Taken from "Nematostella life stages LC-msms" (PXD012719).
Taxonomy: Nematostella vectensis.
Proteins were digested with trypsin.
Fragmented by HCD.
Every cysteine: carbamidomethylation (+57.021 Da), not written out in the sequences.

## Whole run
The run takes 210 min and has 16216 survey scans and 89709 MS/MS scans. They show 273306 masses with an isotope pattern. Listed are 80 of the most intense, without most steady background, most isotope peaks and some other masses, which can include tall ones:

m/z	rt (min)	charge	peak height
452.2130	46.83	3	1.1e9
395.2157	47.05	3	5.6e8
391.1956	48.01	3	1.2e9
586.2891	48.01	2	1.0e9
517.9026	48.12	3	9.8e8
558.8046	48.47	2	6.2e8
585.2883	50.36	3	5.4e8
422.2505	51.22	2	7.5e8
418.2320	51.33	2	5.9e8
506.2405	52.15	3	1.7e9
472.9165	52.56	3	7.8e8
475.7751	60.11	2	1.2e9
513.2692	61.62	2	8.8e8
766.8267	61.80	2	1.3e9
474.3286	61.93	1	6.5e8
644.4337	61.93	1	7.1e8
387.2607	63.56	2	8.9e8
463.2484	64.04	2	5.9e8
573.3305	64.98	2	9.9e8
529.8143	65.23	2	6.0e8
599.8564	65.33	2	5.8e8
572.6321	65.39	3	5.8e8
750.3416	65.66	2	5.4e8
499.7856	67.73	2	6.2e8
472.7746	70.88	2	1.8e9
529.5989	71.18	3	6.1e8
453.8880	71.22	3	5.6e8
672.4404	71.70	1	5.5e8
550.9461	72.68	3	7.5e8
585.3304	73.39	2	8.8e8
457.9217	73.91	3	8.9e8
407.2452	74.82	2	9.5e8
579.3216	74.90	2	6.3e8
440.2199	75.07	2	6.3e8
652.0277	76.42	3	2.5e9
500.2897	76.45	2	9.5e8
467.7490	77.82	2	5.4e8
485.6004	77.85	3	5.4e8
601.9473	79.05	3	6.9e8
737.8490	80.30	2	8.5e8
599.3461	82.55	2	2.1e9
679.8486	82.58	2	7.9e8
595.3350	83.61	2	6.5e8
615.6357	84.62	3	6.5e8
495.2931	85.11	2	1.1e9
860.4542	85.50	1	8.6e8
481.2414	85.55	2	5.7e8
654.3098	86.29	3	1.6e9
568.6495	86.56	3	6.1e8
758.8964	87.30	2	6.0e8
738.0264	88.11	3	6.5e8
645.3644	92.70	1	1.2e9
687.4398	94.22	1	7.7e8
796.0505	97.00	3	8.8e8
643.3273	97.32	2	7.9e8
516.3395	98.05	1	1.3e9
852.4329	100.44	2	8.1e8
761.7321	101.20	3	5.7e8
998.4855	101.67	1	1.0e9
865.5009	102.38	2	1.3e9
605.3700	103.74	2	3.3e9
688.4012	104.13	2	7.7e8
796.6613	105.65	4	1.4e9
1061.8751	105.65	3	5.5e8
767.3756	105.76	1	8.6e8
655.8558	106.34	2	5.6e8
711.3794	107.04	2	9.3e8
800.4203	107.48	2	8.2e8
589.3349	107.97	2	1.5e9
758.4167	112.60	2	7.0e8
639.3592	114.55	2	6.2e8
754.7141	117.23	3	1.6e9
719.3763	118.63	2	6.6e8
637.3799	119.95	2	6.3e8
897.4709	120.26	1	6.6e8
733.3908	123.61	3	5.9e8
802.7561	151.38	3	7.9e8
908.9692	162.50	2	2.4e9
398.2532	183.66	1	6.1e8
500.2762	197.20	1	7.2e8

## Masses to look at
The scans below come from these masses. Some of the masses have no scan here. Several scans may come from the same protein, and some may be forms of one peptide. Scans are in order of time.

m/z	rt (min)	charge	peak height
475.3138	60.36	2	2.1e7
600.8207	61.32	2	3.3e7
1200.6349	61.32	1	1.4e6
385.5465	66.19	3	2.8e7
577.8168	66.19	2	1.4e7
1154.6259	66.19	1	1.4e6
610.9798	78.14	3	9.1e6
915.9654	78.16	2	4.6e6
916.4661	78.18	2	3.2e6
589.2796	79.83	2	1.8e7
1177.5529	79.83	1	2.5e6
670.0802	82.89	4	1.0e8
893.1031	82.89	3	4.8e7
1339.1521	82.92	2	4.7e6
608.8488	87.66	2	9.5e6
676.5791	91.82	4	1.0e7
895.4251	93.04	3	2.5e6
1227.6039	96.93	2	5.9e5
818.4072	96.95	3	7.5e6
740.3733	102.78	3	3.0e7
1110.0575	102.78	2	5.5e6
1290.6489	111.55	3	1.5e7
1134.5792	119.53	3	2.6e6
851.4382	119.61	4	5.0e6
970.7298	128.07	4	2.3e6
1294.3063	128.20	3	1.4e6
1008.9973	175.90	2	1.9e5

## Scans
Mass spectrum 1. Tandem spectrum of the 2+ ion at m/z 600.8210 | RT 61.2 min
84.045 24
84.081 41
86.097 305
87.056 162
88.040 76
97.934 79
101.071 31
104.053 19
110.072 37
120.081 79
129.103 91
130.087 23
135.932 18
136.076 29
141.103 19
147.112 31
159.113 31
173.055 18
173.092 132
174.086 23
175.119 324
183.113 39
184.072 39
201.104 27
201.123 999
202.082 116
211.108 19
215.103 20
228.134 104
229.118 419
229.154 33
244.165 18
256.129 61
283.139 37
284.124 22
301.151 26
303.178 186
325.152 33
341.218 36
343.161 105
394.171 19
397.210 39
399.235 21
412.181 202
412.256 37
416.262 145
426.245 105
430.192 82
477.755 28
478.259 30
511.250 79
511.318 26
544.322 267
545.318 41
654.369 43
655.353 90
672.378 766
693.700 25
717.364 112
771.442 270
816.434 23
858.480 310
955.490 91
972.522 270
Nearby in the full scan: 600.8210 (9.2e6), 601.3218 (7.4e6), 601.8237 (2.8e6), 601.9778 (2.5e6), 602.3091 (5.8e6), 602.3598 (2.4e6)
Possible identities:
  DLNSVQQLQR (0.99)
Identified fragments:
| m/z | ion |
|---|---|
| 201.12 | a2 |
| 672.38 | y5 |
| 229.12 | b2 |
| 175.12 | y1 |
| 858.48 | y7 |
| 86.10 | imm. L/I |
| 771.44 | y6 |
| 972.52 | y8 |
| 544.32 | y4 |
| 412.18 | b4-H2O |
| 303.18 | y2 |
| 87.06 | imm. N |
| 416.26 | y3 |
| 202.08 | internal-NS |
| 343.16 | b3 |
| 228.13 | internal-LN |
| 955.49 | y8-NH3 |
| 655.35 | y5-NH3 |
| 430.19 | b4 |
| 511.25 | b5-H2O |
| 88.04 | a1 |
| 184.07 | internal-NS-H2O |
| 283.14 | internal-NSV-H2O |
| 325.15 | b3-H2O |
| 101.07 | imm. Q |
| 478.26 | y8-H2O++ isotope |
| 477.76 | y8-H2O++ |
| 301.15 | internal-NSV |
| 84.05 | imm. Q-NH3 |
| 174.09 | internal-NS-CO |
| 399.24 | y3-NH3 |
| 211.11 | b2-H2O |

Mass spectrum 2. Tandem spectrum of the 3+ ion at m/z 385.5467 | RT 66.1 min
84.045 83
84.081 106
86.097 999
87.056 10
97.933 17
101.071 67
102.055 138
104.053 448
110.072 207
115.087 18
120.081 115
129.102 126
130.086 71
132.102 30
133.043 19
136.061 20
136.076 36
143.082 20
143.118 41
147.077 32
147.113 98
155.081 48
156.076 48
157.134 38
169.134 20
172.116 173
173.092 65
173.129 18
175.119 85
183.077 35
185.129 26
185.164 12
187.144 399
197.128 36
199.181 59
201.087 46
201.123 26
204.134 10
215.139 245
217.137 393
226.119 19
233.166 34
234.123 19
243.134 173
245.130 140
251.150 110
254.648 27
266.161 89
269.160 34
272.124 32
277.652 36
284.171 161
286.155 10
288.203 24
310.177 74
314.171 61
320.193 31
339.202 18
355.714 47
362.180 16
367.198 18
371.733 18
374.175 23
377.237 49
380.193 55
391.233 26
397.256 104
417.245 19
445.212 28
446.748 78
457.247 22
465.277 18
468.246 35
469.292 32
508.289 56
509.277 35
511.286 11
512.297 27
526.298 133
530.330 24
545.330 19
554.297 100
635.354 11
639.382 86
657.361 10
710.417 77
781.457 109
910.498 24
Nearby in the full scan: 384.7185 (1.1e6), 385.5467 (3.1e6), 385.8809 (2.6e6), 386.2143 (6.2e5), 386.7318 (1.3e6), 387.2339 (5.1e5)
Possible identities:
  MLEAALELHK (0.99)
Identified fragments:
| m/z | ion |
|---|---|
| 86.10 | imm. L/I |
| 104.05 | imm. M |
| 217.14 | a2 |
| 215.14 | internal-LE-CO |
| 110.07 | imm. H |
| 243.13 | internal-LE |
| 284.17 | y2 |
| 245.13 | b2 |
| 102.06 | imm. E |
| 526.30 | y4 |
| 129.10 | y1-H2O |
| 251.15 | internal-LH |
| 781.46 | y7 |
| 84.08 | imm. K-NH3 |
| 397.26 | y3 |
| 147.11 | y1 |
| 266.16 | y2-H2O |
| 639.38 | y5 |
| 84.05 | imm. E-H2O |
| 446.75 | y8-H2O++ |
| 710.42 | y6 |
| 130.09 | y1-NH3 |
| 173.09 | internal-EA-CO |
| 314.17 | internal-LEA |
| 508.29 | y4-H2O |
| 380.19 | internal-ELH |
| 355.71 | y6++ |
| 201.09 | internal-EA |
| 157.13 | internal-AL-CO |
| 183.08 | internal-EA-H2O |
| 509.28 | y4-NH3 |
| 272.12 | internal-EAA |
| 320.19 | y5++ |
| 445.21 | b4 |
| 512.30 | y9++ |
| 254.65 | y4-H2O++ |
| 185.13 | internal-AL |
| 391.23 | y7++ |
| 910.50 | y8 |
| 374.18 | b3 |
| 143.08 | internal-AA |
| 115.09 | internal-AA-CO |
| 362.18 | internal-ELH-H2O |

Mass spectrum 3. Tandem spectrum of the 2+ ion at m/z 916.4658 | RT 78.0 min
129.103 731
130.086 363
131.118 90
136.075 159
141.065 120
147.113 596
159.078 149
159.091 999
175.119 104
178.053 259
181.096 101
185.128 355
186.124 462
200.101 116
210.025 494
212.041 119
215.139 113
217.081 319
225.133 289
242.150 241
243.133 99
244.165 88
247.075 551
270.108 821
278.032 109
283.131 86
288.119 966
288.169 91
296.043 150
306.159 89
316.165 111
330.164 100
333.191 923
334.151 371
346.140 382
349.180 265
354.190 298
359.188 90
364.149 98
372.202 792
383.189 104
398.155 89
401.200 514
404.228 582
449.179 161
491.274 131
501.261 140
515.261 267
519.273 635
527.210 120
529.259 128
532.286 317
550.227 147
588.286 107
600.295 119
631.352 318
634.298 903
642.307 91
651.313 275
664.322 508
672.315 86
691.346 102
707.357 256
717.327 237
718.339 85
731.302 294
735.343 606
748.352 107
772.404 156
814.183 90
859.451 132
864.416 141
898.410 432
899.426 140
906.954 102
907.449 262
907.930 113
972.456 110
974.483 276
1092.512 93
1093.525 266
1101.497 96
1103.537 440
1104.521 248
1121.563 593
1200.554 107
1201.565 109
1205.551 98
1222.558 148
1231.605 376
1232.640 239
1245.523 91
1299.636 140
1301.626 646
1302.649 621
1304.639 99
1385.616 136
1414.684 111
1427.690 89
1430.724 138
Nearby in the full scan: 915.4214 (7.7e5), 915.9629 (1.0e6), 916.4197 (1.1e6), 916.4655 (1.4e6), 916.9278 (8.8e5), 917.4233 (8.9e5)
Possible identities:
  ASEIQAKEDEVVQAWK at M+1 (0.99)
Identified fragments:
| m/z | ion |
|---|---|
| 159.09 | imm. W |
| 288.12 | b3 |
| 333.19 | y2 |
| 270.11 | b3-H2O |
| 129.10 | y1-H2O |
| 1302.65 | y11 |
| 147.11 | y1 |
| 404.23 | y3 |
| 401.20 | b4 |
| 1103.54 | y9 |
| 130.09 | y1-NH3 |
| 631.35 | y5 |
| 532.29 | y4 |
| 974.48 | y8 |
| 515.26 | y4-NH3 |
| 907.45 | precursor-NH3++ |
| 707.36 | y12-NH3++ |
| 772.40 | y13++ |
| 159.08 | b2 |
| 1299.64 | b12 |
| 501.26 | a5 |
| 1430.72 | y12 |
| 859.45 | y7 |
| 529.26 | b5 |
| 141.07 | b2-H2O |
| 600.30 | b6 |
| 316.17 | y2-NH3 |
| 972.46 | b9 |
| 1201.57 | b11 isotope |
| 1200.55 | b11 |
| 383.19 | b4-H2O |
| 906.95 | precursor-H2O++ |
| 330.16 | internal-SEI |
| 1101.50 | b10 |
| 1427.69 | b13 |

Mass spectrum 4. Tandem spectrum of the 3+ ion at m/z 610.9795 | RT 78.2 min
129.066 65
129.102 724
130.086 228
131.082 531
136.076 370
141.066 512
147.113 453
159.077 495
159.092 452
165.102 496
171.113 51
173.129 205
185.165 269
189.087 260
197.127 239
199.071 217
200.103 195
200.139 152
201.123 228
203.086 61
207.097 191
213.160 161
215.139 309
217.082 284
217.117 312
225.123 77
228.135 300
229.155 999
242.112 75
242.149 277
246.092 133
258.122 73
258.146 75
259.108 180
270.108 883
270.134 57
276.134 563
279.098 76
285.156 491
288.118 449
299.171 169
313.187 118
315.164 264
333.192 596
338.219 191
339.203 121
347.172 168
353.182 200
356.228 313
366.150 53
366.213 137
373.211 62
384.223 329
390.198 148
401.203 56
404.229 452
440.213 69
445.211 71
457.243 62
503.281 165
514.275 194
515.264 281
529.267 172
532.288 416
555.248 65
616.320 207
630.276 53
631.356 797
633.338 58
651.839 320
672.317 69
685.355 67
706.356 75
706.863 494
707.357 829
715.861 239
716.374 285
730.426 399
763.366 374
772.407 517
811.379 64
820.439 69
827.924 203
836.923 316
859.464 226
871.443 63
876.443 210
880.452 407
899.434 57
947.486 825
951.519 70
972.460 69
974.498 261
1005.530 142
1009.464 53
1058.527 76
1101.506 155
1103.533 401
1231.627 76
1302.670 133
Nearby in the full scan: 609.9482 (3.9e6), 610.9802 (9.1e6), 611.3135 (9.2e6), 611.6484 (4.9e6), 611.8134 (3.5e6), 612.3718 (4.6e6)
Possible identities:
  ASEIQAKEDEVVQAWK (0.99)
Identified fragments:
| m/z | ion |
|---|---|
| 270.11 | b3-H2O |
| 707.36 | y12-NH3++ |
| 631.36 | y5 |
| 129.10 | y1-H2O |
| 333.19 | y2 |
| 131.08 | a2 |
| 772.41 | y13++ |
| 141.07 | b2-H2O |
| 159.08 | b2 |
| 706.86 | y12-H2O++ |
| 147.11 | y1 |
| 159.09 | imm. W |
| 404.23 | y3 |
| 288.12 | b3 |
| 532.29 | y4 |
| 880.45 | y15++ |
| 1103.53 | y9 |
| 730.43 | y6 |
| 651.84 | y11++ |
| 836.92 | y14++ |
| 228.14 | internal-VQ |
| 217.08 | internal-SE |
| 515.26 | y4-NH3 |
| 242.15 | internal-IQ |
| 974.50 | y8 |
| 189.09 | internal-SE-CO |
| 715.86 | y12++ |
| 130.09 | y1-NH3 |
| 859.46 | y7 |
| 199.07 | internal-SE-H2O |
| 616.32 | y10++ |
| 827.92 | y14-H2O++ |
| 200.10 | internal-QA |
| 514.28 | y4-H2O |
| 529.27 | b5 |
| 299.17 | internal-VQA |
| 1101.51 | b10 |
| 200.14 | internal-AK |
| 1302.67 | y11 |
| 313.19 | internal-IQA |
| 1231.63 | y10 |
| 258.15 | internal-KE |
| 258.12 | internal-AW |
| 972.46 | b9 |
| 871.44 | y15-H2O++ |
| 457.24 | internal-QAKE |
| 373.21 | a4 |
| 401.20 | b4 |

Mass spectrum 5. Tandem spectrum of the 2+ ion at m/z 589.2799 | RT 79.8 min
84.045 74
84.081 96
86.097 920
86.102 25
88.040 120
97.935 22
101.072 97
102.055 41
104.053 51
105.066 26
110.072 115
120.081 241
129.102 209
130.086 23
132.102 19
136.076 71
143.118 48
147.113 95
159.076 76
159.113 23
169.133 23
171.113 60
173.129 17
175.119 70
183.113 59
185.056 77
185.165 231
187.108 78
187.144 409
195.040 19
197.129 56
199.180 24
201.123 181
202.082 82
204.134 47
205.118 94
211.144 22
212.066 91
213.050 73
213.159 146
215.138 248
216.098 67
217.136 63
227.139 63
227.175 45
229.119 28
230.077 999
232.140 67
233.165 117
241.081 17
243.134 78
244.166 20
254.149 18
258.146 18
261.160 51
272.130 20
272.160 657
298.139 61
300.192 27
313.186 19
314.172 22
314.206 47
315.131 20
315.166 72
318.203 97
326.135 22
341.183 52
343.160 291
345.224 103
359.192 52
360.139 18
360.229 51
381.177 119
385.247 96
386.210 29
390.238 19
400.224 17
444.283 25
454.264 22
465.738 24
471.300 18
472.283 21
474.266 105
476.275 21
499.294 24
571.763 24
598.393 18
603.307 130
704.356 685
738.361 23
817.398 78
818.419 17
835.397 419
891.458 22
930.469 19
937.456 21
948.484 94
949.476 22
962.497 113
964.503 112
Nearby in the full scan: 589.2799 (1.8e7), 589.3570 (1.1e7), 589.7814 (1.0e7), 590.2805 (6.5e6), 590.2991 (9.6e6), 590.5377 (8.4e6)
Possible identities:
  DNLMTEELGR (0.99)
Identified fragments:
| m/z | ion |
|---|---|
| 230.08 | b2 |
| 86.10 | imm. L/I |
| 704.36 | y6 |
| 835.40 | y7 |
| 343.16 | b3 |
| 215.14 | internal-EL-CO |
| 603.31 | y5 |
| 88.04 | a1 |
| 474.27 | y4 |
| 345.22 | y3 |
| 948.48 | y8 |
| 212.07 | b2-H2O |
| 202.08 | a2 |
| 243.13 | internal-EL |
| 84.05 | imm. E-H2O |
| 213.05 | b2-NH3 |
| 315.17 | a3 |
| 175.12 | y1 |
| 232.14 | y2 |
| 171.11 | internal-LG |
| 104.05 | imm. M |
| 143.12 | internal-LG-CO |
| 102.06 | imm. E |
| 465.74 | y8-H2O++ |
| 326.14 | b3-NH3 |
| 930.47 | y8-H2O |
| 360.14 | internal-TEE |

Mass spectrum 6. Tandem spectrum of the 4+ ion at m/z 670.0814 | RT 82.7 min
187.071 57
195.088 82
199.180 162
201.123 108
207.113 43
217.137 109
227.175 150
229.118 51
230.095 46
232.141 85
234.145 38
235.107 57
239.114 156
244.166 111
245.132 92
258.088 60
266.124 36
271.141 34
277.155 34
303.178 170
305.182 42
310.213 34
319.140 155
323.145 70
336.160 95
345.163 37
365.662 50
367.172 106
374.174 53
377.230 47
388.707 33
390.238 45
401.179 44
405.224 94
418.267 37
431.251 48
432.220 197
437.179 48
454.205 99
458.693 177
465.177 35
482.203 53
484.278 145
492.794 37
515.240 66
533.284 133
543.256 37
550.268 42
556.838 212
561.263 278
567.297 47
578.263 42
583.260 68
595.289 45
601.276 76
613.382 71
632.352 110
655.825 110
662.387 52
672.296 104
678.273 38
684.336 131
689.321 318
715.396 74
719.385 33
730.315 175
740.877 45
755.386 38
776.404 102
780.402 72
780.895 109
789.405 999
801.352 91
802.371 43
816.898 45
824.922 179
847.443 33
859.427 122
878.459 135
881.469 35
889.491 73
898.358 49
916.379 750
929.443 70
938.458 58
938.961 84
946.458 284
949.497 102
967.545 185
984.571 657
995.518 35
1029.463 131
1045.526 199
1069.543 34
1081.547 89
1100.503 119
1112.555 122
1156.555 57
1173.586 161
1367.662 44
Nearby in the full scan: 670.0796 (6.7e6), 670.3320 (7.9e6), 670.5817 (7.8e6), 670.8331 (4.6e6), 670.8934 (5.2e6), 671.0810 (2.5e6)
Possible identities:
  THQSFEADLAPLGHQVSGIQEEAGR (0.99)
Identified fragments:
| m/z | ion |
|---|---|
| 789.41 | y15++ |
| 916.38 | b8 |
| 689.32 | y6 |
| 946.46 | y9 |
| 561.26 | y5 |
| 1045.53 | y10 |
| 432.22 | y4 |
| 824.92 | y16++ |
| 458.69 | b8++ |
| 730.32 | b6 |
| 303.18 | y3 |
| 1173.59 | y11 |
| 239.11 | b2 |
| 533.28 | internal-PLGHQ |
| 684.34 | b13++ |
| 1029.46 | b9 |
| 859.43 | y8 |
| 1112.56 | y21++ |
| 1100.50 | b10 |
| 632.35 | internal-PLGHQV |
| 655.83 | b12++ |
| 780.90 | y15-NH3++ |
| 201.12 | internal-DL-CO |
| 367.17 | b3 |
| 672.30 | y6-NH3 |
| 454.21 | b4 |
| 336.16 | y6-H2O++ |
| 405.22 | internal-PLGH |
| 801.35 | b7 |
| 232.14 | y2 |
| 938.96 | b18++ isotope |
| 195.09 | internal-GH |
| 601.28 | b5 |
| 780.40 | y15-H2O++ |
| 929.44 | y9-NH3 |
| 323.15 | internal-GHQ |
| 583.26 | b5-H2O |
| 515.24 | b9++ |
| 938.46 | b18++ |
| 235.11 | internal-SF |
| 187.07 | internal-AD |
| 1156.56 | y11-NH3 |
| 229.12 | internal-DL |
| 365.66 | b6++ |
| 437.18 | b4-NH3 |
| 740.88 | y14++ |
| 816.90 | b15++ |
| 401.18 | b7++ |
| 1367.66 | b13 |
| 207.11 | internal-SF-CO |
| 543.26 | y5-H2O |
| 345.16 | y6++ |
| 266.12 | internal-HQ |
| 881.47 | y17++ |

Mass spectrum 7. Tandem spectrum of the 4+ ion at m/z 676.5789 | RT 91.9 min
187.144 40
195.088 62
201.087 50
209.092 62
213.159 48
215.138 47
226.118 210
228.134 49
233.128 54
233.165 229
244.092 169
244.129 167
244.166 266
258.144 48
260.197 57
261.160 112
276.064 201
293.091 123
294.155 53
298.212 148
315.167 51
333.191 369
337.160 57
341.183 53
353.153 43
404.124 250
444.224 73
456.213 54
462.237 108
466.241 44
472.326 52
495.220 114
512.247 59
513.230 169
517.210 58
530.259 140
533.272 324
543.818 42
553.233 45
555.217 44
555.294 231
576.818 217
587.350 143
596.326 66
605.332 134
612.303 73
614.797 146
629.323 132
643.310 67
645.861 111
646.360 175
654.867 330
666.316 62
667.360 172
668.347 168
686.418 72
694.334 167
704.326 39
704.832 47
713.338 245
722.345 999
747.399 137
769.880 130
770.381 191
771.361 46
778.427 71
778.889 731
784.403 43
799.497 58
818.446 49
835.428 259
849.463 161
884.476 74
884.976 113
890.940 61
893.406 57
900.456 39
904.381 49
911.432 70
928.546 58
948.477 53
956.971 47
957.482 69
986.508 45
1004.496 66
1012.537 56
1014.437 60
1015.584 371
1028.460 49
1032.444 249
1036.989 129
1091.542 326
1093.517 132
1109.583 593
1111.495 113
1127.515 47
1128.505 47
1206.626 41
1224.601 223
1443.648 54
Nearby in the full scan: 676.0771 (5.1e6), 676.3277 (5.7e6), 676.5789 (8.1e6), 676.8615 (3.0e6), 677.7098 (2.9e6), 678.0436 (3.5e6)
Possible identities:
  VASTNGVCDQLIGTGHSDAATIAEWK at M+2 (0.99)
Identified fragments:
| m/z | ion |
|---|---|
| 722.35 | y14++ |
| 778.89 | y15++ |
| 333.19 | y2 |
| 1091.54 | y10 |
| 533.27 | y4 |
| 835.43 | y16++ |
| 404.12 | internal-CDQ |
| 1032.44 | b10 |
| 713.34 | y14-H2O++ |
| 226.12 | internal-AAT-H2O |
| 276.06 | internal-CD |
| 770.38 | y15-NH3++ |
| 646.36 | y5 |
| 244.09 | internal-DQ |
| 513.23 | b6-NH3 |
| 244.13 | internal-AAT |
| 614.80 | y11++ |
| 530.26 | b6 |
| 747.40 | y6 |
| 629.32 | b7 |
| 769.88 | y15-H2O++ |
| 1036.99 | y19++ |
| 462.24 | y3 |
| 612.30 | b7-NH3 |
| 444.22 | y3-H2O |
| 957.48 | y18++ isotope |
| 643.31 | y12++ |
| 1004.50 | y9 |
| 195.09 | internal-GH |
| 890.94 | y17-NH3++ |
| 1014.44 | b10-H2O |
| 512.25 | b6-H2O |
| 517.21 | internal-CDQL |
| 456.21 | b5-NH3 |
| 948.48 | y18-NH3++ |
| 341.18 | b4-H2O |
| 315.17 | y5-NH3++ |
| 201.09 | internal-AE |
| 904.38 | b9 |
| 818.45 | y7 |
| 1028.46 | b21++ |
| 258.14 | b3 |
| 956.97 | y18++ |
| 215.14 | internal-TI |
| 1128.51 | b11-NH3 |
| 1127.52 | b11-H2O |
| 986.51 | y9-H2O |
| 353.15 | internal-GTGH |
| 187.14 | internal-TI-CO |

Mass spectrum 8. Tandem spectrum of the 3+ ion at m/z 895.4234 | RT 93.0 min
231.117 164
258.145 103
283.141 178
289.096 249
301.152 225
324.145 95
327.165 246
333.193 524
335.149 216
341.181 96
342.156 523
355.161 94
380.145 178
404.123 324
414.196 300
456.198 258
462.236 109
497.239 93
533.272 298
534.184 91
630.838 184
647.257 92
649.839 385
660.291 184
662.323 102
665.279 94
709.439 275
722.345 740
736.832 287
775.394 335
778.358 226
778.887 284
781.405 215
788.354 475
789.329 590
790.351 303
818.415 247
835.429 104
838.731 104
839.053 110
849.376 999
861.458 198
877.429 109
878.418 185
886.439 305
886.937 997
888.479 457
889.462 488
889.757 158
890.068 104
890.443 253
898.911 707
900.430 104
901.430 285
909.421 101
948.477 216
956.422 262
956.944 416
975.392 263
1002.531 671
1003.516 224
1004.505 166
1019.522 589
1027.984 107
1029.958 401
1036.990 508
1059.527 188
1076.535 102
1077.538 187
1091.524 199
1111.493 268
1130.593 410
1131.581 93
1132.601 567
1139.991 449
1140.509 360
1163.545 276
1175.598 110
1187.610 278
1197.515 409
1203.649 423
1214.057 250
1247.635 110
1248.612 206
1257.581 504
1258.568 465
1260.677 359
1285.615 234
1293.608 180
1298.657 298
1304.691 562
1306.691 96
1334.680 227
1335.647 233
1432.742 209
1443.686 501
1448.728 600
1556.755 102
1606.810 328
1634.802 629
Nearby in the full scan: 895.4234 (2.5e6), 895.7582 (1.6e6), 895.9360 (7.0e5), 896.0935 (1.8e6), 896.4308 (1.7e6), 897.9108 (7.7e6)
Possible identities:
  VASTN[Ammonia-loss]GVCDQLIGTGHSDAATIAEWK (0.70)
Identified fragments:
| m/z | ion |
|---|---|
| 722.35 | y14++ |
| 333.19 | y2 |
| 1036.99 | y19++ |
| 1257.58 | y24++ |
| 1443.69 | y14 |
| 788.35 | b16-H2O++ |
| 404.12 | internal-CDQ |
| 533.27 | y4 |
| 778.89 | y15++ |
| 1163.55 | y22++ |
| 890.44 | y17-H2O++ |
| 1214.06 | y23++ |
| 1285.62 | y12 |
| 1091.52 | y10 |
| 1004.51 | y9 |
| 889.76 | precursor-NH3+++ |
| 462.24 | y3 |
| 1027.98 | y19-H2O++ |
| 835.43 | y16++ |
| 258.15 | b3 |
| 1556.76 | y15 |
| 341.18 | b4-H2O |
| 355.16 | internal-TN[Ammonia-loss]GV |

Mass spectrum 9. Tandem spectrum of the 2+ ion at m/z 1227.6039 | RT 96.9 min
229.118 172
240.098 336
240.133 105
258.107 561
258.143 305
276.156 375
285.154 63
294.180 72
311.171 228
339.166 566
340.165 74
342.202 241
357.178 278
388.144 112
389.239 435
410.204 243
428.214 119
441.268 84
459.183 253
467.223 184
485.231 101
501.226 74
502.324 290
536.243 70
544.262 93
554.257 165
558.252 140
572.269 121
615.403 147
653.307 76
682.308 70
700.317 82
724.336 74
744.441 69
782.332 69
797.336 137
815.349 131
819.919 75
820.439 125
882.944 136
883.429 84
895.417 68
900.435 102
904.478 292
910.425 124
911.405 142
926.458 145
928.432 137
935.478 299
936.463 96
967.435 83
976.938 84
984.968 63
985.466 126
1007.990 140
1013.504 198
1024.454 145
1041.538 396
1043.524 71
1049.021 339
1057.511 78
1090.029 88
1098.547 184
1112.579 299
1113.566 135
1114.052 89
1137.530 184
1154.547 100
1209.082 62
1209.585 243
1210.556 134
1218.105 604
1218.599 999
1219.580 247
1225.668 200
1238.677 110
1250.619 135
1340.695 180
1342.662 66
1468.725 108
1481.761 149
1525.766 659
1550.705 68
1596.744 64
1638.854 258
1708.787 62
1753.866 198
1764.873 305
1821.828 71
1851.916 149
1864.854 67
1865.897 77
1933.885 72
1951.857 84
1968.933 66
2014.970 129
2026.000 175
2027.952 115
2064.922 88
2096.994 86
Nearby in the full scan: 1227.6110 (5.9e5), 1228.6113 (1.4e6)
Possible identities:
  EQVAGSQDIGQDLAHCELLIEK at M+1 (0.99)
Identified fragments:
| m/z | ion |
|---|---|
| 1218.60 | precursor-NH3++ |
| 1525.77 | y13 |
| 1218.11 | precursor-H2O++ |
| 339.17 | b3-H2O |
| 258.11 | b2 |
| 389.24 | y3 |
| 1041.54 | y8 |
| 276.16 | y2 |
| 1049.02 | y19++ |
| 240.10 | b2-H2O |
| 258.14 | y2-H2O |
| 1112.58 | y9 |
| 904.48 | y7 |
| 502.32 | y4 |
| 357.18 | b3 |
| 1638.85 | y14 |
| 410.20 | b4-H2O |
| 1225.67 | y10 |
| 1013.50 | y18++ |
| 1753.87 | y15 |
| 1098.55 | y20++ |
| 467.22 | b5-H2O |
| 1340.70 | y11 |
| 2026.00 | y18 |
| 229.12 | internal-DI |
| 554.26 | b6-H2O |
| 615.40 | y5 |
| 1024.45 | b19-NH3++ |
| 911.41 | b9-NH3 |
| 928.43 | b9 |
| 797.34 | b8-H2O |
| 1210.56 | b12-H2O |
| 815.35 | b8 |
| 985.47 | b10 |
| 910.43 | b9-H2O |
| 572.27 | b6 |
| 428.21 | b4 |
| 388.14 | internal-GSQD |
| 1468.73 | y12 |
| 900.44 | a9 |
| 485.23 | b5 |
| 1090.03 | y20-NH3++ |
| 2096.99 | y19 |
| 1951.86 | b18 |
| 967.44 | b10-H2O |
| 700.32 | b7 |
| 819.92 | y14++ |
| 1933.89 | b18-H2O |
| 682.31 | b7-H2O |
| 744.44 | y6 |
| 1968.93 | y17 |

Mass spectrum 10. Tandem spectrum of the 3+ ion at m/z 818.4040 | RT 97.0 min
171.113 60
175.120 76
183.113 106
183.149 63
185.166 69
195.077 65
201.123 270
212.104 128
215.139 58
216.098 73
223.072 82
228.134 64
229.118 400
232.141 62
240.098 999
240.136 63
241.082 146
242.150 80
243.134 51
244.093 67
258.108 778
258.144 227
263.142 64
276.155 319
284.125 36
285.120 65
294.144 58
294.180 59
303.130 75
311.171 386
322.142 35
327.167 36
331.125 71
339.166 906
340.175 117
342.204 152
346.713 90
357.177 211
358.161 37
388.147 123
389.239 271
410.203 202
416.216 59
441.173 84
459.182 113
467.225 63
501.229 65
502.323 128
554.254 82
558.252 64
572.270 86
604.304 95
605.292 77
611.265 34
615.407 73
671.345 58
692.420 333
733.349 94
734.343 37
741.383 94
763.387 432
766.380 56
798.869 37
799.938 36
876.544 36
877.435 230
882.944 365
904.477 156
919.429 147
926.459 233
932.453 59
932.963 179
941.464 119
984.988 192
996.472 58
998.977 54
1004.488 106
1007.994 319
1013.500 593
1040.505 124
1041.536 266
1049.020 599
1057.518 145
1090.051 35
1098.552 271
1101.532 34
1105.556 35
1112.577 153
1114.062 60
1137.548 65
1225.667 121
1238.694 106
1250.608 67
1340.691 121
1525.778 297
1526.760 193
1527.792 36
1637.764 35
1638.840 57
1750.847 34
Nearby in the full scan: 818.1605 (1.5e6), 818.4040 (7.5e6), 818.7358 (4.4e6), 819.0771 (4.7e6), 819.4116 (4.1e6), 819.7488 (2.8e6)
Possible identities:
  EQVAGSQDIGQDLAHCELLIEK (0.99)
Identified fragments:
| m/z | ion |
|---|---|
| 240.10 | b2-H2O |
| 339.17 | b3-H2O |
| 258.11 | b2 |
| 1049.02 | y19++ |
| 1013.50 | y18++ |
| 763.39 | y13++ |
| 229.12 | internal-DI |
| 276.16 | y2 |
| 1525.78 | y13 |
| 1098.55 | y20++ |
| 389.24 | y3 |
| 201.12 | internal-DI-CO |
| 1041.54 | y8 |
| 877.44 | y15++ |
| 258.14 | y2-H2O |
| 357.18 | b3 |
| 410.20 | b4-H2O |
| 984.99 | y17++ |
| 932.96 | y16-NH3++ |
| 904.48 | y7 |
| 1112.58 | y9 |
| 241.08 | b2-NH3 |
| 502.32 | y4 |
| 1040.51 | y19-NH3++ |
| 388.15 | internal-GSQD |
| 1340.69 | y11 |
| 1225.67 | y10 |
| 941.46 | y16++ |
| 1004.49 | y18-H2O++ |
| 572.27 | b6 |
| 554.25 | b6-H2O |
| 216.10 | internal-SQ |
| 615.41 | y5 |
| 331.13 | internal-SQD |
| 244.09 | internal-QD |
| 228.13 | internal-QV |
| 467.23 | b5-H2O |
| 171.11 | internal-VA |
| 215.14 | internal-EL-CO |
| 1638.84 | y14 |
| 243.13 | internal-EL |

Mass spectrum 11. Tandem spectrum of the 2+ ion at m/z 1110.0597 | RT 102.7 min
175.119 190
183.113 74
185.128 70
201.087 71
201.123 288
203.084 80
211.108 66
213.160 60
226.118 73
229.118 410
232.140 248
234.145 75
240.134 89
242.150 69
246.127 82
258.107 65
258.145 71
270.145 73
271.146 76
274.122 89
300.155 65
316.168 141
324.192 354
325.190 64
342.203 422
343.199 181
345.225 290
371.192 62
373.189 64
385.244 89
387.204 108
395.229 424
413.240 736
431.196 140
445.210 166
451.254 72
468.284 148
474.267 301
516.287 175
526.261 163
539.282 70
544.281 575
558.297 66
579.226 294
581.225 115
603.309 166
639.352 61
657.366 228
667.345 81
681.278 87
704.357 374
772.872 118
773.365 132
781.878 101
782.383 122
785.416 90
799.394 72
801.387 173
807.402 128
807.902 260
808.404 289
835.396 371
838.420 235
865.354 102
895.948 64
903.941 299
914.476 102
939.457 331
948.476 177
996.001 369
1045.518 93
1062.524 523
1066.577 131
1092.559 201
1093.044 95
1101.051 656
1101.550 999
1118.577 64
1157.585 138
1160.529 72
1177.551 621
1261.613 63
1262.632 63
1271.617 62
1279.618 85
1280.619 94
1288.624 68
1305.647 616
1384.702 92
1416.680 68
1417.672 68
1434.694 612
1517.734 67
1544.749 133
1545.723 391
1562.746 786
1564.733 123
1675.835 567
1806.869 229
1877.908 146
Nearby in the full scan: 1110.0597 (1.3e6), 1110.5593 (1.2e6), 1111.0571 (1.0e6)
Compared with scan 5, this peptide measures about 1041.56 Da heavier. Recurring here: scan 5's y1, y2, y3, y4, y5, y6, y7 and y8. Shifted by that mass: that scan's b3 to 1384.70 (b12 here).
Possible identities:
  EVLAMIQEKDNLMTEELGR (0.99)
Identified fragments:
| m/z | ion |
|---|---|
| 1101.55 | precursor-NH3++ |
| 1562.75 | y13 |
| 413.24 | b4 |
| 1101.05 | precursor-H2O++ |
| 1177.55 | y10 |
| 1305.65 | y11 |
| 1434.69 | y12 |
| 544.28 | b5 |
| 1675.84 | y14 |
| 1062.52 | y9 |
| 395.23 | b4-H2O |
| 342.20 | b3 |
| 229.12 | b2 |
| 1545.72 | y13-NH3 |
| 704.36 | y6 |
| 835.40 | y7 |
| 996.00 | y17++ |
| 324.19 | b3-H2O |
| 939.46 | y16++ |
| 474.27 | y4 |
| 903.94 | y15++ |
| 345.23 | y3 |
| 201.12 | a2 |
| 232.14 | y2 |
| 838.42 | y14++ |
| 1806.87 | y15 |
| 657.37 | b6 |
| 175.12 | y1 |
| 948.48 | y8 |
| 516.29 | a5 |
| 603.31 | y5 |
| 1877.91 | y16 |
| 316.17 | internal-LAM |
| 1157.59 | b10 |
| 1544.75 | y13-H2O |
| 773.37 | y13-NH3++ |
| 782.38 | y13++ isotope |
| 772.87 | y13-H2O++ |
| 781.88 | y13++ |
| 1384.70 | b12 |
| 785.42 | b7 |
| 385.24 | a4 |
| 240.13 | internal-EK-H2O |
| 203.08 | internal-AM |
| 1160.53 | y10-NH3 |
| 258.15 | internal-EK |
| 185.13 | internal-LA |
| 242.15 | internal-IQ |
| 1288.62 | y11-NH3 |
| 1417.67 | y12-NH3 |
| 1416.68 | y12-H2O |
| 211.11 | b2-H2O |
| 258.11 | internal-QE |
| 300.16 | internal-ELG |
| 373.19 | internal-MIQ |
| 371.19 | internal-IQE |
| 639.35 | b6-H2O |
| 213.16 | internal-VL |

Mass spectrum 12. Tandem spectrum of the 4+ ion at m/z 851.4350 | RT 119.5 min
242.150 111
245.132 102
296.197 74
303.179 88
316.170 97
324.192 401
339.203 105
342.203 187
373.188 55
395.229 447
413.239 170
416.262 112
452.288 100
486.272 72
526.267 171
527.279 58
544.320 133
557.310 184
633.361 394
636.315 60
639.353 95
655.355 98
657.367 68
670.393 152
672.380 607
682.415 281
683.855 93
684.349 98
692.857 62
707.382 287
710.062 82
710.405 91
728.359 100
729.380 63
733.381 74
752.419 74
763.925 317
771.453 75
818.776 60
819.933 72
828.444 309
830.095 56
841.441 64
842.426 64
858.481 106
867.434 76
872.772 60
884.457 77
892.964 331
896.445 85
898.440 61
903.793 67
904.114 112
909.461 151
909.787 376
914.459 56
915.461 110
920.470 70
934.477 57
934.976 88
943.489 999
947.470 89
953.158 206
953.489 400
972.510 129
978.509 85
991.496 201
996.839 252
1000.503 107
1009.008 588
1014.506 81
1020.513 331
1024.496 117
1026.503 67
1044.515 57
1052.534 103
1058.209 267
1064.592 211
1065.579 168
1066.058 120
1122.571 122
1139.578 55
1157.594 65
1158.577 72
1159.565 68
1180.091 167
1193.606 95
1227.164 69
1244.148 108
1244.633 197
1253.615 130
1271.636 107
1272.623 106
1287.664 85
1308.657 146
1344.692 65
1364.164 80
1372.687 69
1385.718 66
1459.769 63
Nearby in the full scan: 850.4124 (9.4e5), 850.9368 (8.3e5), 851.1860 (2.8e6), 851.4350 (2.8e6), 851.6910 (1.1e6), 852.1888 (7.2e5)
Possible identities:
  EVLAMIQEKDNLMTEELGRDLNSVQQLQR at M+2 (0.99)
Identified fragments:
| m/z | ion |
|---|---|
| 943.49 | y16++ |
| 672.38 | y5 |
| 1009.01 | y17++ |
| 395.23 | b4-H2O |
| 324.19 | b3-H2O |
| 953.49 | b25+++ isotope |
| 892.96 | y15++ |
| 1020.51 | y26+++ |
| 763.93 | y13++ |
| 828.44 | y14++ |
| 707.38 | y12++ |
| 1058.21 | y27+++ |
| 996.84 | y25+++ |
| 953.16 | b25+++ |
| 342.20 | b3 |
| 526.27 | b5-H2O |
| 413.24 | b4 |
| 1180.09 | y20++ |
| 1308.66 | y22++ |
| 544.32 | y4 |
| 1253.62 | b11-H2O |
| 972.51 | y8 |
| 1122.57 | y19++ |
| 416.26 | y3 |
| 242.15 | internal-IQ |
| 915.46 | y23+++ |
| 1244.15 | y21++ |
| 1000.50 | y17-NH3++ |
| 1271.64 | b11 |
| 858.48 | y7 |
| 245.13 | internal-MI |
| 655.36 | y5-NH3 |
| 684.35 | b12-NH3++ |
| 316.17 | internal-LAM |
| 639.35 | b6-H2O |
| 683.86 | b12-H2O++ |
| 934.98 | y16-NH3++ |
| 303.18 | y2 |
| 896.45 | b8-H2O |
| 1014.51 | b18-NH3++ |
| 1364.16 | y23-NH3++ |
| 884.46 | y15-NH3++ |
| 771.45 | y6 |
| 819.93 | y14-NH3++ |
| 1158.58 | b20++ |
| 1372.69 | y23++ |
| 657.37 | b6 |
| 1157.59 | b10 |
| 841.44 | y7-NH3 |
| 692.86 | b12++ |
| 872.77 | y22+++ |
| 636.32 | b11++ |
| 934.48 | y16-H2O++ |
| 914.46 | b8 |
| 1139.58 | b10-H2O |
| 373.19 | internal-MIQ |

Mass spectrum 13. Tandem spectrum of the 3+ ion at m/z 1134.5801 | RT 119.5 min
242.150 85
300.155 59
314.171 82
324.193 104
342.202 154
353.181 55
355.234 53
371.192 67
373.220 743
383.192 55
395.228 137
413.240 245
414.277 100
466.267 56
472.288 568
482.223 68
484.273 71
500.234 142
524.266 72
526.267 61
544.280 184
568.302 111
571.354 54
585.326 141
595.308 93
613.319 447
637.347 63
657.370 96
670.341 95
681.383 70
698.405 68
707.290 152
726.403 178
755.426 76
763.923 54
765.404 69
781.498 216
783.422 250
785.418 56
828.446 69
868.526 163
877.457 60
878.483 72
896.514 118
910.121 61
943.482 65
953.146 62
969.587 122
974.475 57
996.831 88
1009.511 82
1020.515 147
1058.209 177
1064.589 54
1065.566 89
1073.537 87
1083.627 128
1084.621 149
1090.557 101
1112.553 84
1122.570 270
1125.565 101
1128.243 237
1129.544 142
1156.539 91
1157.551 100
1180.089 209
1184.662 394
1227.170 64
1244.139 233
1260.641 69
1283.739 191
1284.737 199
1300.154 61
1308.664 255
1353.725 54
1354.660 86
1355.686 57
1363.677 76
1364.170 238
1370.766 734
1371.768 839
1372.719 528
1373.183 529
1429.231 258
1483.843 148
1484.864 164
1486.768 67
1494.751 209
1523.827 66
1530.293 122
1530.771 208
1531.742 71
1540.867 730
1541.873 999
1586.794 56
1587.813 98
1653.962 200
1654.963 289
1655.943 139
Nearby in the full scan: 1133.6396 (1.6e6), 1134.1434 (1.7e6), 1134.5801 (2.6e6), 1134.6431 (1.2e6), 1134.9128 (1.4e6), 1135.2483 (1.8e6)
Possible identities:
  EVLAMIQEKDNLMTEELGRDLNSVQQLQR at M+1 (0.99)
Identified fragments:
| m/z | ion |
|---|---|
| 1122.57 | y19++ |
| 1429.23 | b25++ |
| 1308.66 | y22++ |
| 413.24 | b4 |
| 1364.17 | y23-NH3++ |
| 1128.24 | precursor-H2O+++ |
| 1244.14 | y21++ |
| 1180.09 | y20++ |
| 1494.75 | y25++ |
| 544.28 | b5 |
| 1058.21 | y27+++ |
| 342.20 | b3 |
| 1020.52 | y26+++ |
| 395.23 | b4-H2O |
| 1530.29 | y26++ |
| 324.19 | b3-H2O |
| 657.37 | b6 |
| 1065.57 | y18++ |
| 1363.68 | y23-H2O++ |
| 828.45 | y14++ |
| 371.19 | internal-IQE |
| 943.48 | y16++ |
| 526.27 | b5-H2O |
| 1300.15 | y22-NH3++ |
| 300.16 | internal-ELG |
| 1586.79 | y27++ |
| 785.42 | b7 |
| 353.18 | internal-IQE-H2O |
| 763.92 | y13++ |

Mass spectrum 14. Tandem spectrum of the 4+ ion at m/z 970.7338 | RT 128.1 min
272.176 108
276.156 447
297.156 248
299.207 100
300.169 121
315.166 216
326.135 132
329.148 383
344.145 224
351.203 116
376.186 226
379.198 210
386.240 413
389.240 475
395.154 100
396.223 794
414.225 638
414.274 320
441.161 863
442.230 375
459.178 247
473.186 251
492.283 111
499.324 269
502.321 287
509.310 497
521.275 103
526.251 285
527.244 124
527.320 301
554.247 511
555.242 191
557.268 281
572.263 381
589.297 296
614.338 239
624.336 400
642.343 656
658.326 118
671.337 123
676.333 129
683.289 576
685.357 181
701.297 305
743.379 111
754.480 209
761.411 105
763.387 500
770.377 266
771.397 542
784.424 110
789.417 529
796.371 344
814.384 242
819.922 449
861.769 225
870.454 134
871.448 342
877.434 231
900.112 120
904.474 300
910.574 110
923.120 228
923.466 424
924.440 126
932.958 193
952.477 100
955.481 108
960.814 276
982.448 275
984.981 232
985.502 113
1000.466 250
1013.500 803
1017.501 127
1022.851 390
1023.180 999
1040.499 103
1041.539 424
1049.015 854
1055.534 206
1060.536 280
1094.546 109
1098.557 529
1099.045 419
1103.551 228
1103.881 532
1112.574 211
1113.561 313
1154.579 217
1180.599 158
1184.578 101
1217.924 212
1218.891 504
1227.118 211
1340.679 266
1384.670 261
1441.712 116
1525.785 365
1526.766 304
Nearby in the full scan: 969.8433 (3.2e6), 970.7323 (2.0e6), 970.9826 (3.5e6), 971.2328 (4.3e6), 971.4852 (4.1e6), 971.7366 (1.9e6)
Relative to scan 10, this peptide measures about 1426.72 Da heavier. Recurring here: that scan's y11, y13, y13++, y15++, y17++, y18++, y19++ and y20++.
Possible identities:
  EVDDLELWIADKEQVAGSQDIGQDLAHCELLIEK (0.99)
Identified fragments:
| m/z | ion |
|---|---|
| 1023.18 | y27+++ isotope |
| 441.16 | b4-H2O |
| 1049.02 | y19++ |
| 1013.50 | y18++ |
| 683.29 | b6-H2O |
| 1103.88 | y29+++ isotope |
| 1098.56 | y20++ |
| 554.25 | b5-H2O |
| 763.39 | y13++ |
| 389.24 | y3 |
| 819.92 | y14++ |
| 276.16 | y2 |
| 1041.54 | y8 |
| 1022.85 | y27+++ |
| 572.26 | b5 |
| 1525.79 | y13 |
| 796.37 | b7-H2O |
| 1113.56 | b9 |
| 701.30 | b6 |
| 904.47 | y7 |
| 502.32 | y4 |
| 1060.54 | y28+++ |
| 960.81 | y26+++ |
| 982.45 | b8-H2O |
| 770.38 | b13-NH3++ |
| 1340.68 | y11 |
| 1384.67 | b25++ |
| 473.19 | internal-DDLE |
| 1000.47 | b8 |
| 459.18 | b4 |
| 814.38 | b7 |
| 984.98 | y17++ |
| 877.43 | y15++ |
| 1103.55 | y29+++ |
| 923.12 | y25+++ |
| 344.15 | b3 |
| 315.17 | internal-ADK |
| 1217.92 | y32+++ |
| 1112.57 | y9 |
| 1227.12 | y22++ |
| 932.96 | y16-NH3++ |
| 326.14 | b3-H2O |
| 300.17 | internal-LW |
| 1094.55 | y9-H2O |
| 272.18 | internal-LW-CO |
| 521.28 | y8++ |
| 1040.50 | y19-NH3++ |
| 1184.58 | b10 |
| 299.21 | y5-H2O++ |

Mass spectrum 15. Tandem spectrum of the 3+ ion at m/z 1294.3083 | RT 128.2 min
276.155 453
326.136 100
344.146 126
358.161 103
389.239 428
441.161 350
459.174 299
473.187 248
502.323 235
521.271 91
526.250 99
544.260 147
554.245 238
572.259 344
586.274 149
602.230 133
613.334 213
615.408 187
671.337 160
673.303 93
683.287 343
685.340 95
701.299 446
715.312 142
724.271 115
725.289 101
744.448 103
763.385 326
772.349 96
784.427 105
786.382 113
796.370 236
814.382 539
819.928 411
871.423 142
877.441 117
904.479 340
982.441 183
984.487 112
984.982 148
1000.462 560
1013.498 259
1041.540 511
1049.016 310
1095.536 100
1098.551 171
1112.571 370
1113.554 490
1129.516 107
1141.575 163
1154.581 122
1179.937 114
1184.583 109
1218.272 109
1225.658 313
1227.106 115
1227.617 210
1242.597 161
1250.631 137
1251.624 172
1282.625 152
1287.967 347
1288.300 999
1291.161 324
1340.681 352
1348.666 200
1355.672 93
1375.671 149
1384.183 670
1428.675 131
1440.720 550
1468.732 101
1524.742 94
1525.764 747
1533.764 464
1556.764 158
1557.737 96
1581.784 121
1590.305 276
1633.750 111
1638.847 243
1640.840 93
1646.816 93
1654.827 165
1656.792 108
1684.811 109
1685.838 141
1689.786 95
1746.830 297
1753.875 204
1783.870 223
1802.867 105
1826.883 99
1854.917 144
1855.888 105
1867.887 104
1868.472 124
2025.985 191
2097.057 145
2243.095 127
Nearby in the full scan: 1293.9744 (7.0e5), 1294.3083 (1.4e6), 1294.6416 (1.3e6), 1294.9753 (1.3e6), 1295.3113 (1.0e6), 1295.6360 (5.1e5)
Possible identities:
  EVDDLELWIADKEQVAGSQDIGQDLAHCELLIEK at M+1 (0.99)
Identified fragments:
| m/z | ion |
|---|---|
| 1288.30 | precursor-NH3+++ |
| 1525.76 | y13 |
| 1384.18 | y25++ |
| 1000.46 | b8 |
| 1440.72 | y26++ |
| 814.38 | b7 |
| 1041.54 | y8 |
| 1113.55 | b9 |
| 1533.76 | y27++ |
| 276.16 | y2 |
| 701.30 | b6 |
| 389.24 | y3 |
| 819.93 | y14++ |
| 1112.57 | y9 |
| 1340.68 | y11 |
| 441.16 | b4-H2O |
| 1287.97 | precursor-H2O+++ |
| 572.26 | b5 |
| 683.29 | b6-H2O |
| 904.48 | y7 |
| 763.39 | y13++ |
| 1291.16 | y23++ |
| 1225.66 | y10 |
| 1049.02 | y19++ |
| 459.17 | b4 |
| 1590.31 | y28++ |
| 1013.50 | y18++ |
| 473.19 | internal-DDLE |
| 1638.85 | y14 |
| 554.25 | b5-H2O |
| 796.37 | b7-H2O |
| 502.32 | y4 |
| 1783.87 | b15 |
| 613.33 | y10++ |
| 1227.62 | y22++ isotope |
| 1753.88 | y15 |
| 1348.67 | y24++ |
| 2025.99 | y18 |
| 615.41 | y5 |
| 982.44 | b8-H2O |
| 1098.55 | y20++ |
| 1654.83 | y29++ |
| 1556.76 | b13 |
| 1282.63 | y23-NH3++ |
| 1375.67 | b25-H2O++ |
| 984.98 | y17++ |
| 544.26 | a5 |
| 1854.92 | b16 |
| 344.15 | b3 |
| 1581.78 | y28-NH3++ |
| 877.44 | y15++ |
| 1227.11 | y22++ |
| 1684.81 | b14 |
| 1184.58 | b10 |
| 1802.87 | b32++ |
| 358.16 | internal-DLE |
| 744.45 | y6 |
| 1468.73 | y12 |
| 326.14 | b3-H2O |
| 1095.54 | b9-H2O |
| 1689.79 | b30++ |
| 1524.74 | y27-H2O++ |
| 673.30 | a6 |
| 521.27 | y8++ |

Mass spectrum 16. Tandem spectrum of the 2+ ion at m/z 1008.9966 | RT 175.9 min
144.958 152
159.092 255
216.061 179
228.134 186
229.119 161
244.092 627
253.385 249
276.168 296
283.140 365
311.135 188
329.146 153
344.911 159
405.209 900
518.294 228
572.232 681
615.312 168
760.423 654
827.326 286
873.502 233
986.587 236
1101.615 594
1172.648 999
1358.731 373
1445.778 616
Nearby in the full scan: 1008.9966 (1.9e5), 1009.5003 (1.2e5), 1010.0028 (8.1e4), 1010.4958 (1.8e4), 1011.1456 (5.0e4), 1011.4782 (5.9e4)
Possible identities:
  [Carbamyl]-DGINESWADLLELIETR (0.80)
Identified fragments:
| m/z | ion |
|---|---|
| 1172.65 | y10 |
| 405.21 | y3 |
| 572.23 | b5 |
| 760.42 | y6 |
| 244.09 | internal-NE |
| 1445.78 | y12 |
| 1101.62 | y9 |
| 1358.73 | y11 |
| 276.17 | y2 |
| 827.33 | b7-H2O |
| 159.09 | imm. W |
| 986.59 | y8 |
| 873.50 | y7 |
| 518.29 | y4 |
| 311.14 | b3-H2O |
| 228.13 | internal-IN |
| 216.06 | b2 |
| 229.12 | internal-DL |
| 329.15 | b3 |

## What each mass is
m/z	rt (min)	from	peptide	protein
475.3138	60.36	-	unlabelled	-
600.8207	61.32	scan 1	DLNSVQQLQR	Spectrin beta chain (A7S1C0)
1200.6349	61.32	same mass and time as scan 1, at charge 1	DLNSVQQLQR	Spectrin beta chain (A7S1C0)
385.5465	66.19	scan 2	MLEAALELHK	Spectrin beta chain (A7S1C0)
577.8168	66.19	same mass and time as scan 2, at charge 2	MLEAALELHK	Spectrin beta chain (A7S1C0)
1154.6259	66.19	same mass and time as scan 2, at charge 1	MLEAALELHK	Spectrin beta chain (A7S1C0)
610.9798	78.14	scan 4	ASEIQAKEDEVVQAWK	Spectrin beta chain (A7S1C0)
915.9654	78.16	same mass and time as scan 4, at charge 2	ASEIQAKEDEVVQAWK	Spectrin beta chain (A7S1C0)
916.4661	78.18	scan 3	ASEIQAKEDEVVQAWK at M+1	Spectrin beta chain (A7S1C0)
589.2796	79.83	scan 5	DNLMTEELGR	Spectrin beta chain (A7S1C0)
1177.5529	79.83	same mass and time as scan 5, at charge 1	DNLMTEELGR	Spectrin beta chain (A7S1C0)
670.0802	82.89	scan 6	THQSFEADLAPLGHQVSGIQEEAGR	Spectrin beta chain (A7S1C0)
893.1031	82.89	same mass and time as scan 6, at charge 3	THQSFEADLAPLGHQVSGIQEEAGR	Spectrin beta chain (A7S1C0)
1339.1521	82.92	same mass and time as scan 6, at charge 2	THQSFEADLAPLGHQVSGIQEEAGR	Spectrin beta chain (A7S1C0)
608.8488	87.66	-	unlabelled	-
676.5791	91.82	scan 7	VASTNGVCDQLIGTGHSDAATIAEWK at M+2	Spectrin beta chain (A7S1C0)
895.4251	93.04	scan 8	VASTN[Ammonia-loss]GVCDQLIGTGHSDAATIAEWK (uncertain)	Spectrin beta chain (A7S1C0), if the peptide is right
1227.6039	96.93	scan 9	EQVAGSQDIGQDLAHCELLIEK at M+1	Spectrin beta chain (A7S1C0)
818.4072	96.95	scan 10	EQVAGSQDIGQDLAHCELLIEK	Spectrin beta chain (A7S1C0)
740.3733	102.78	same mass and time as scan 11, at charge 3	EVLAMIQEKDNLMTEELGR	Spectrin beta chain (A7S1C0)
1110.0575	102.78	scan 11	EVLAMIQEKDNLMTEELGR	Spectrin beta chain (A7S1C0)
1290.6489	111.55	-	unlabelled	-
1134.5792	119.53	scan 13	EVLAMIQEKDNLMTEELGRDLNSVQQLQR at M+1	Spectrin beta chain (A7S1C0)
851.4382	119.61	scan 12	EVLAMIQEKDNLMTEELGRDLNSVQQLQR at M+2	Spectrin beta chain (A7S1C0)
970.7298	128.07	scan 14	EVDDLELWIADKEQVAGSQDIGQDLAHCELLIEK	Spectrin beta chain (A7S1C0)
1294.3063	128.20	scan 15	EVDDLELWIADKEQVAGSQDIGQDLAHCELLIEK at M+1	Spectrin beta chain (A7S1C0)
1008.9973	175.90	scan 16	[Carbamyl]-DGINESWADLLELIETR (uncertain)	Spectrin beta chain (A7S1C0), if the peptide is right

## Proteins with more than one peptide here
- Scans 1, 2, 3, 4, 5, 6, 7, 9, 10, 11, 12, 13, 14 and 15: 10 peptides of Spectrin beta chain (NEMVEDRAFT_v1g165235, A7S1C0). These scans cover residues 1686-1719, 1735-1760, 1780-1789, 1796-1849 and 1859-1874 of its 2297 residues. Scans 8 and 16 may belong here too.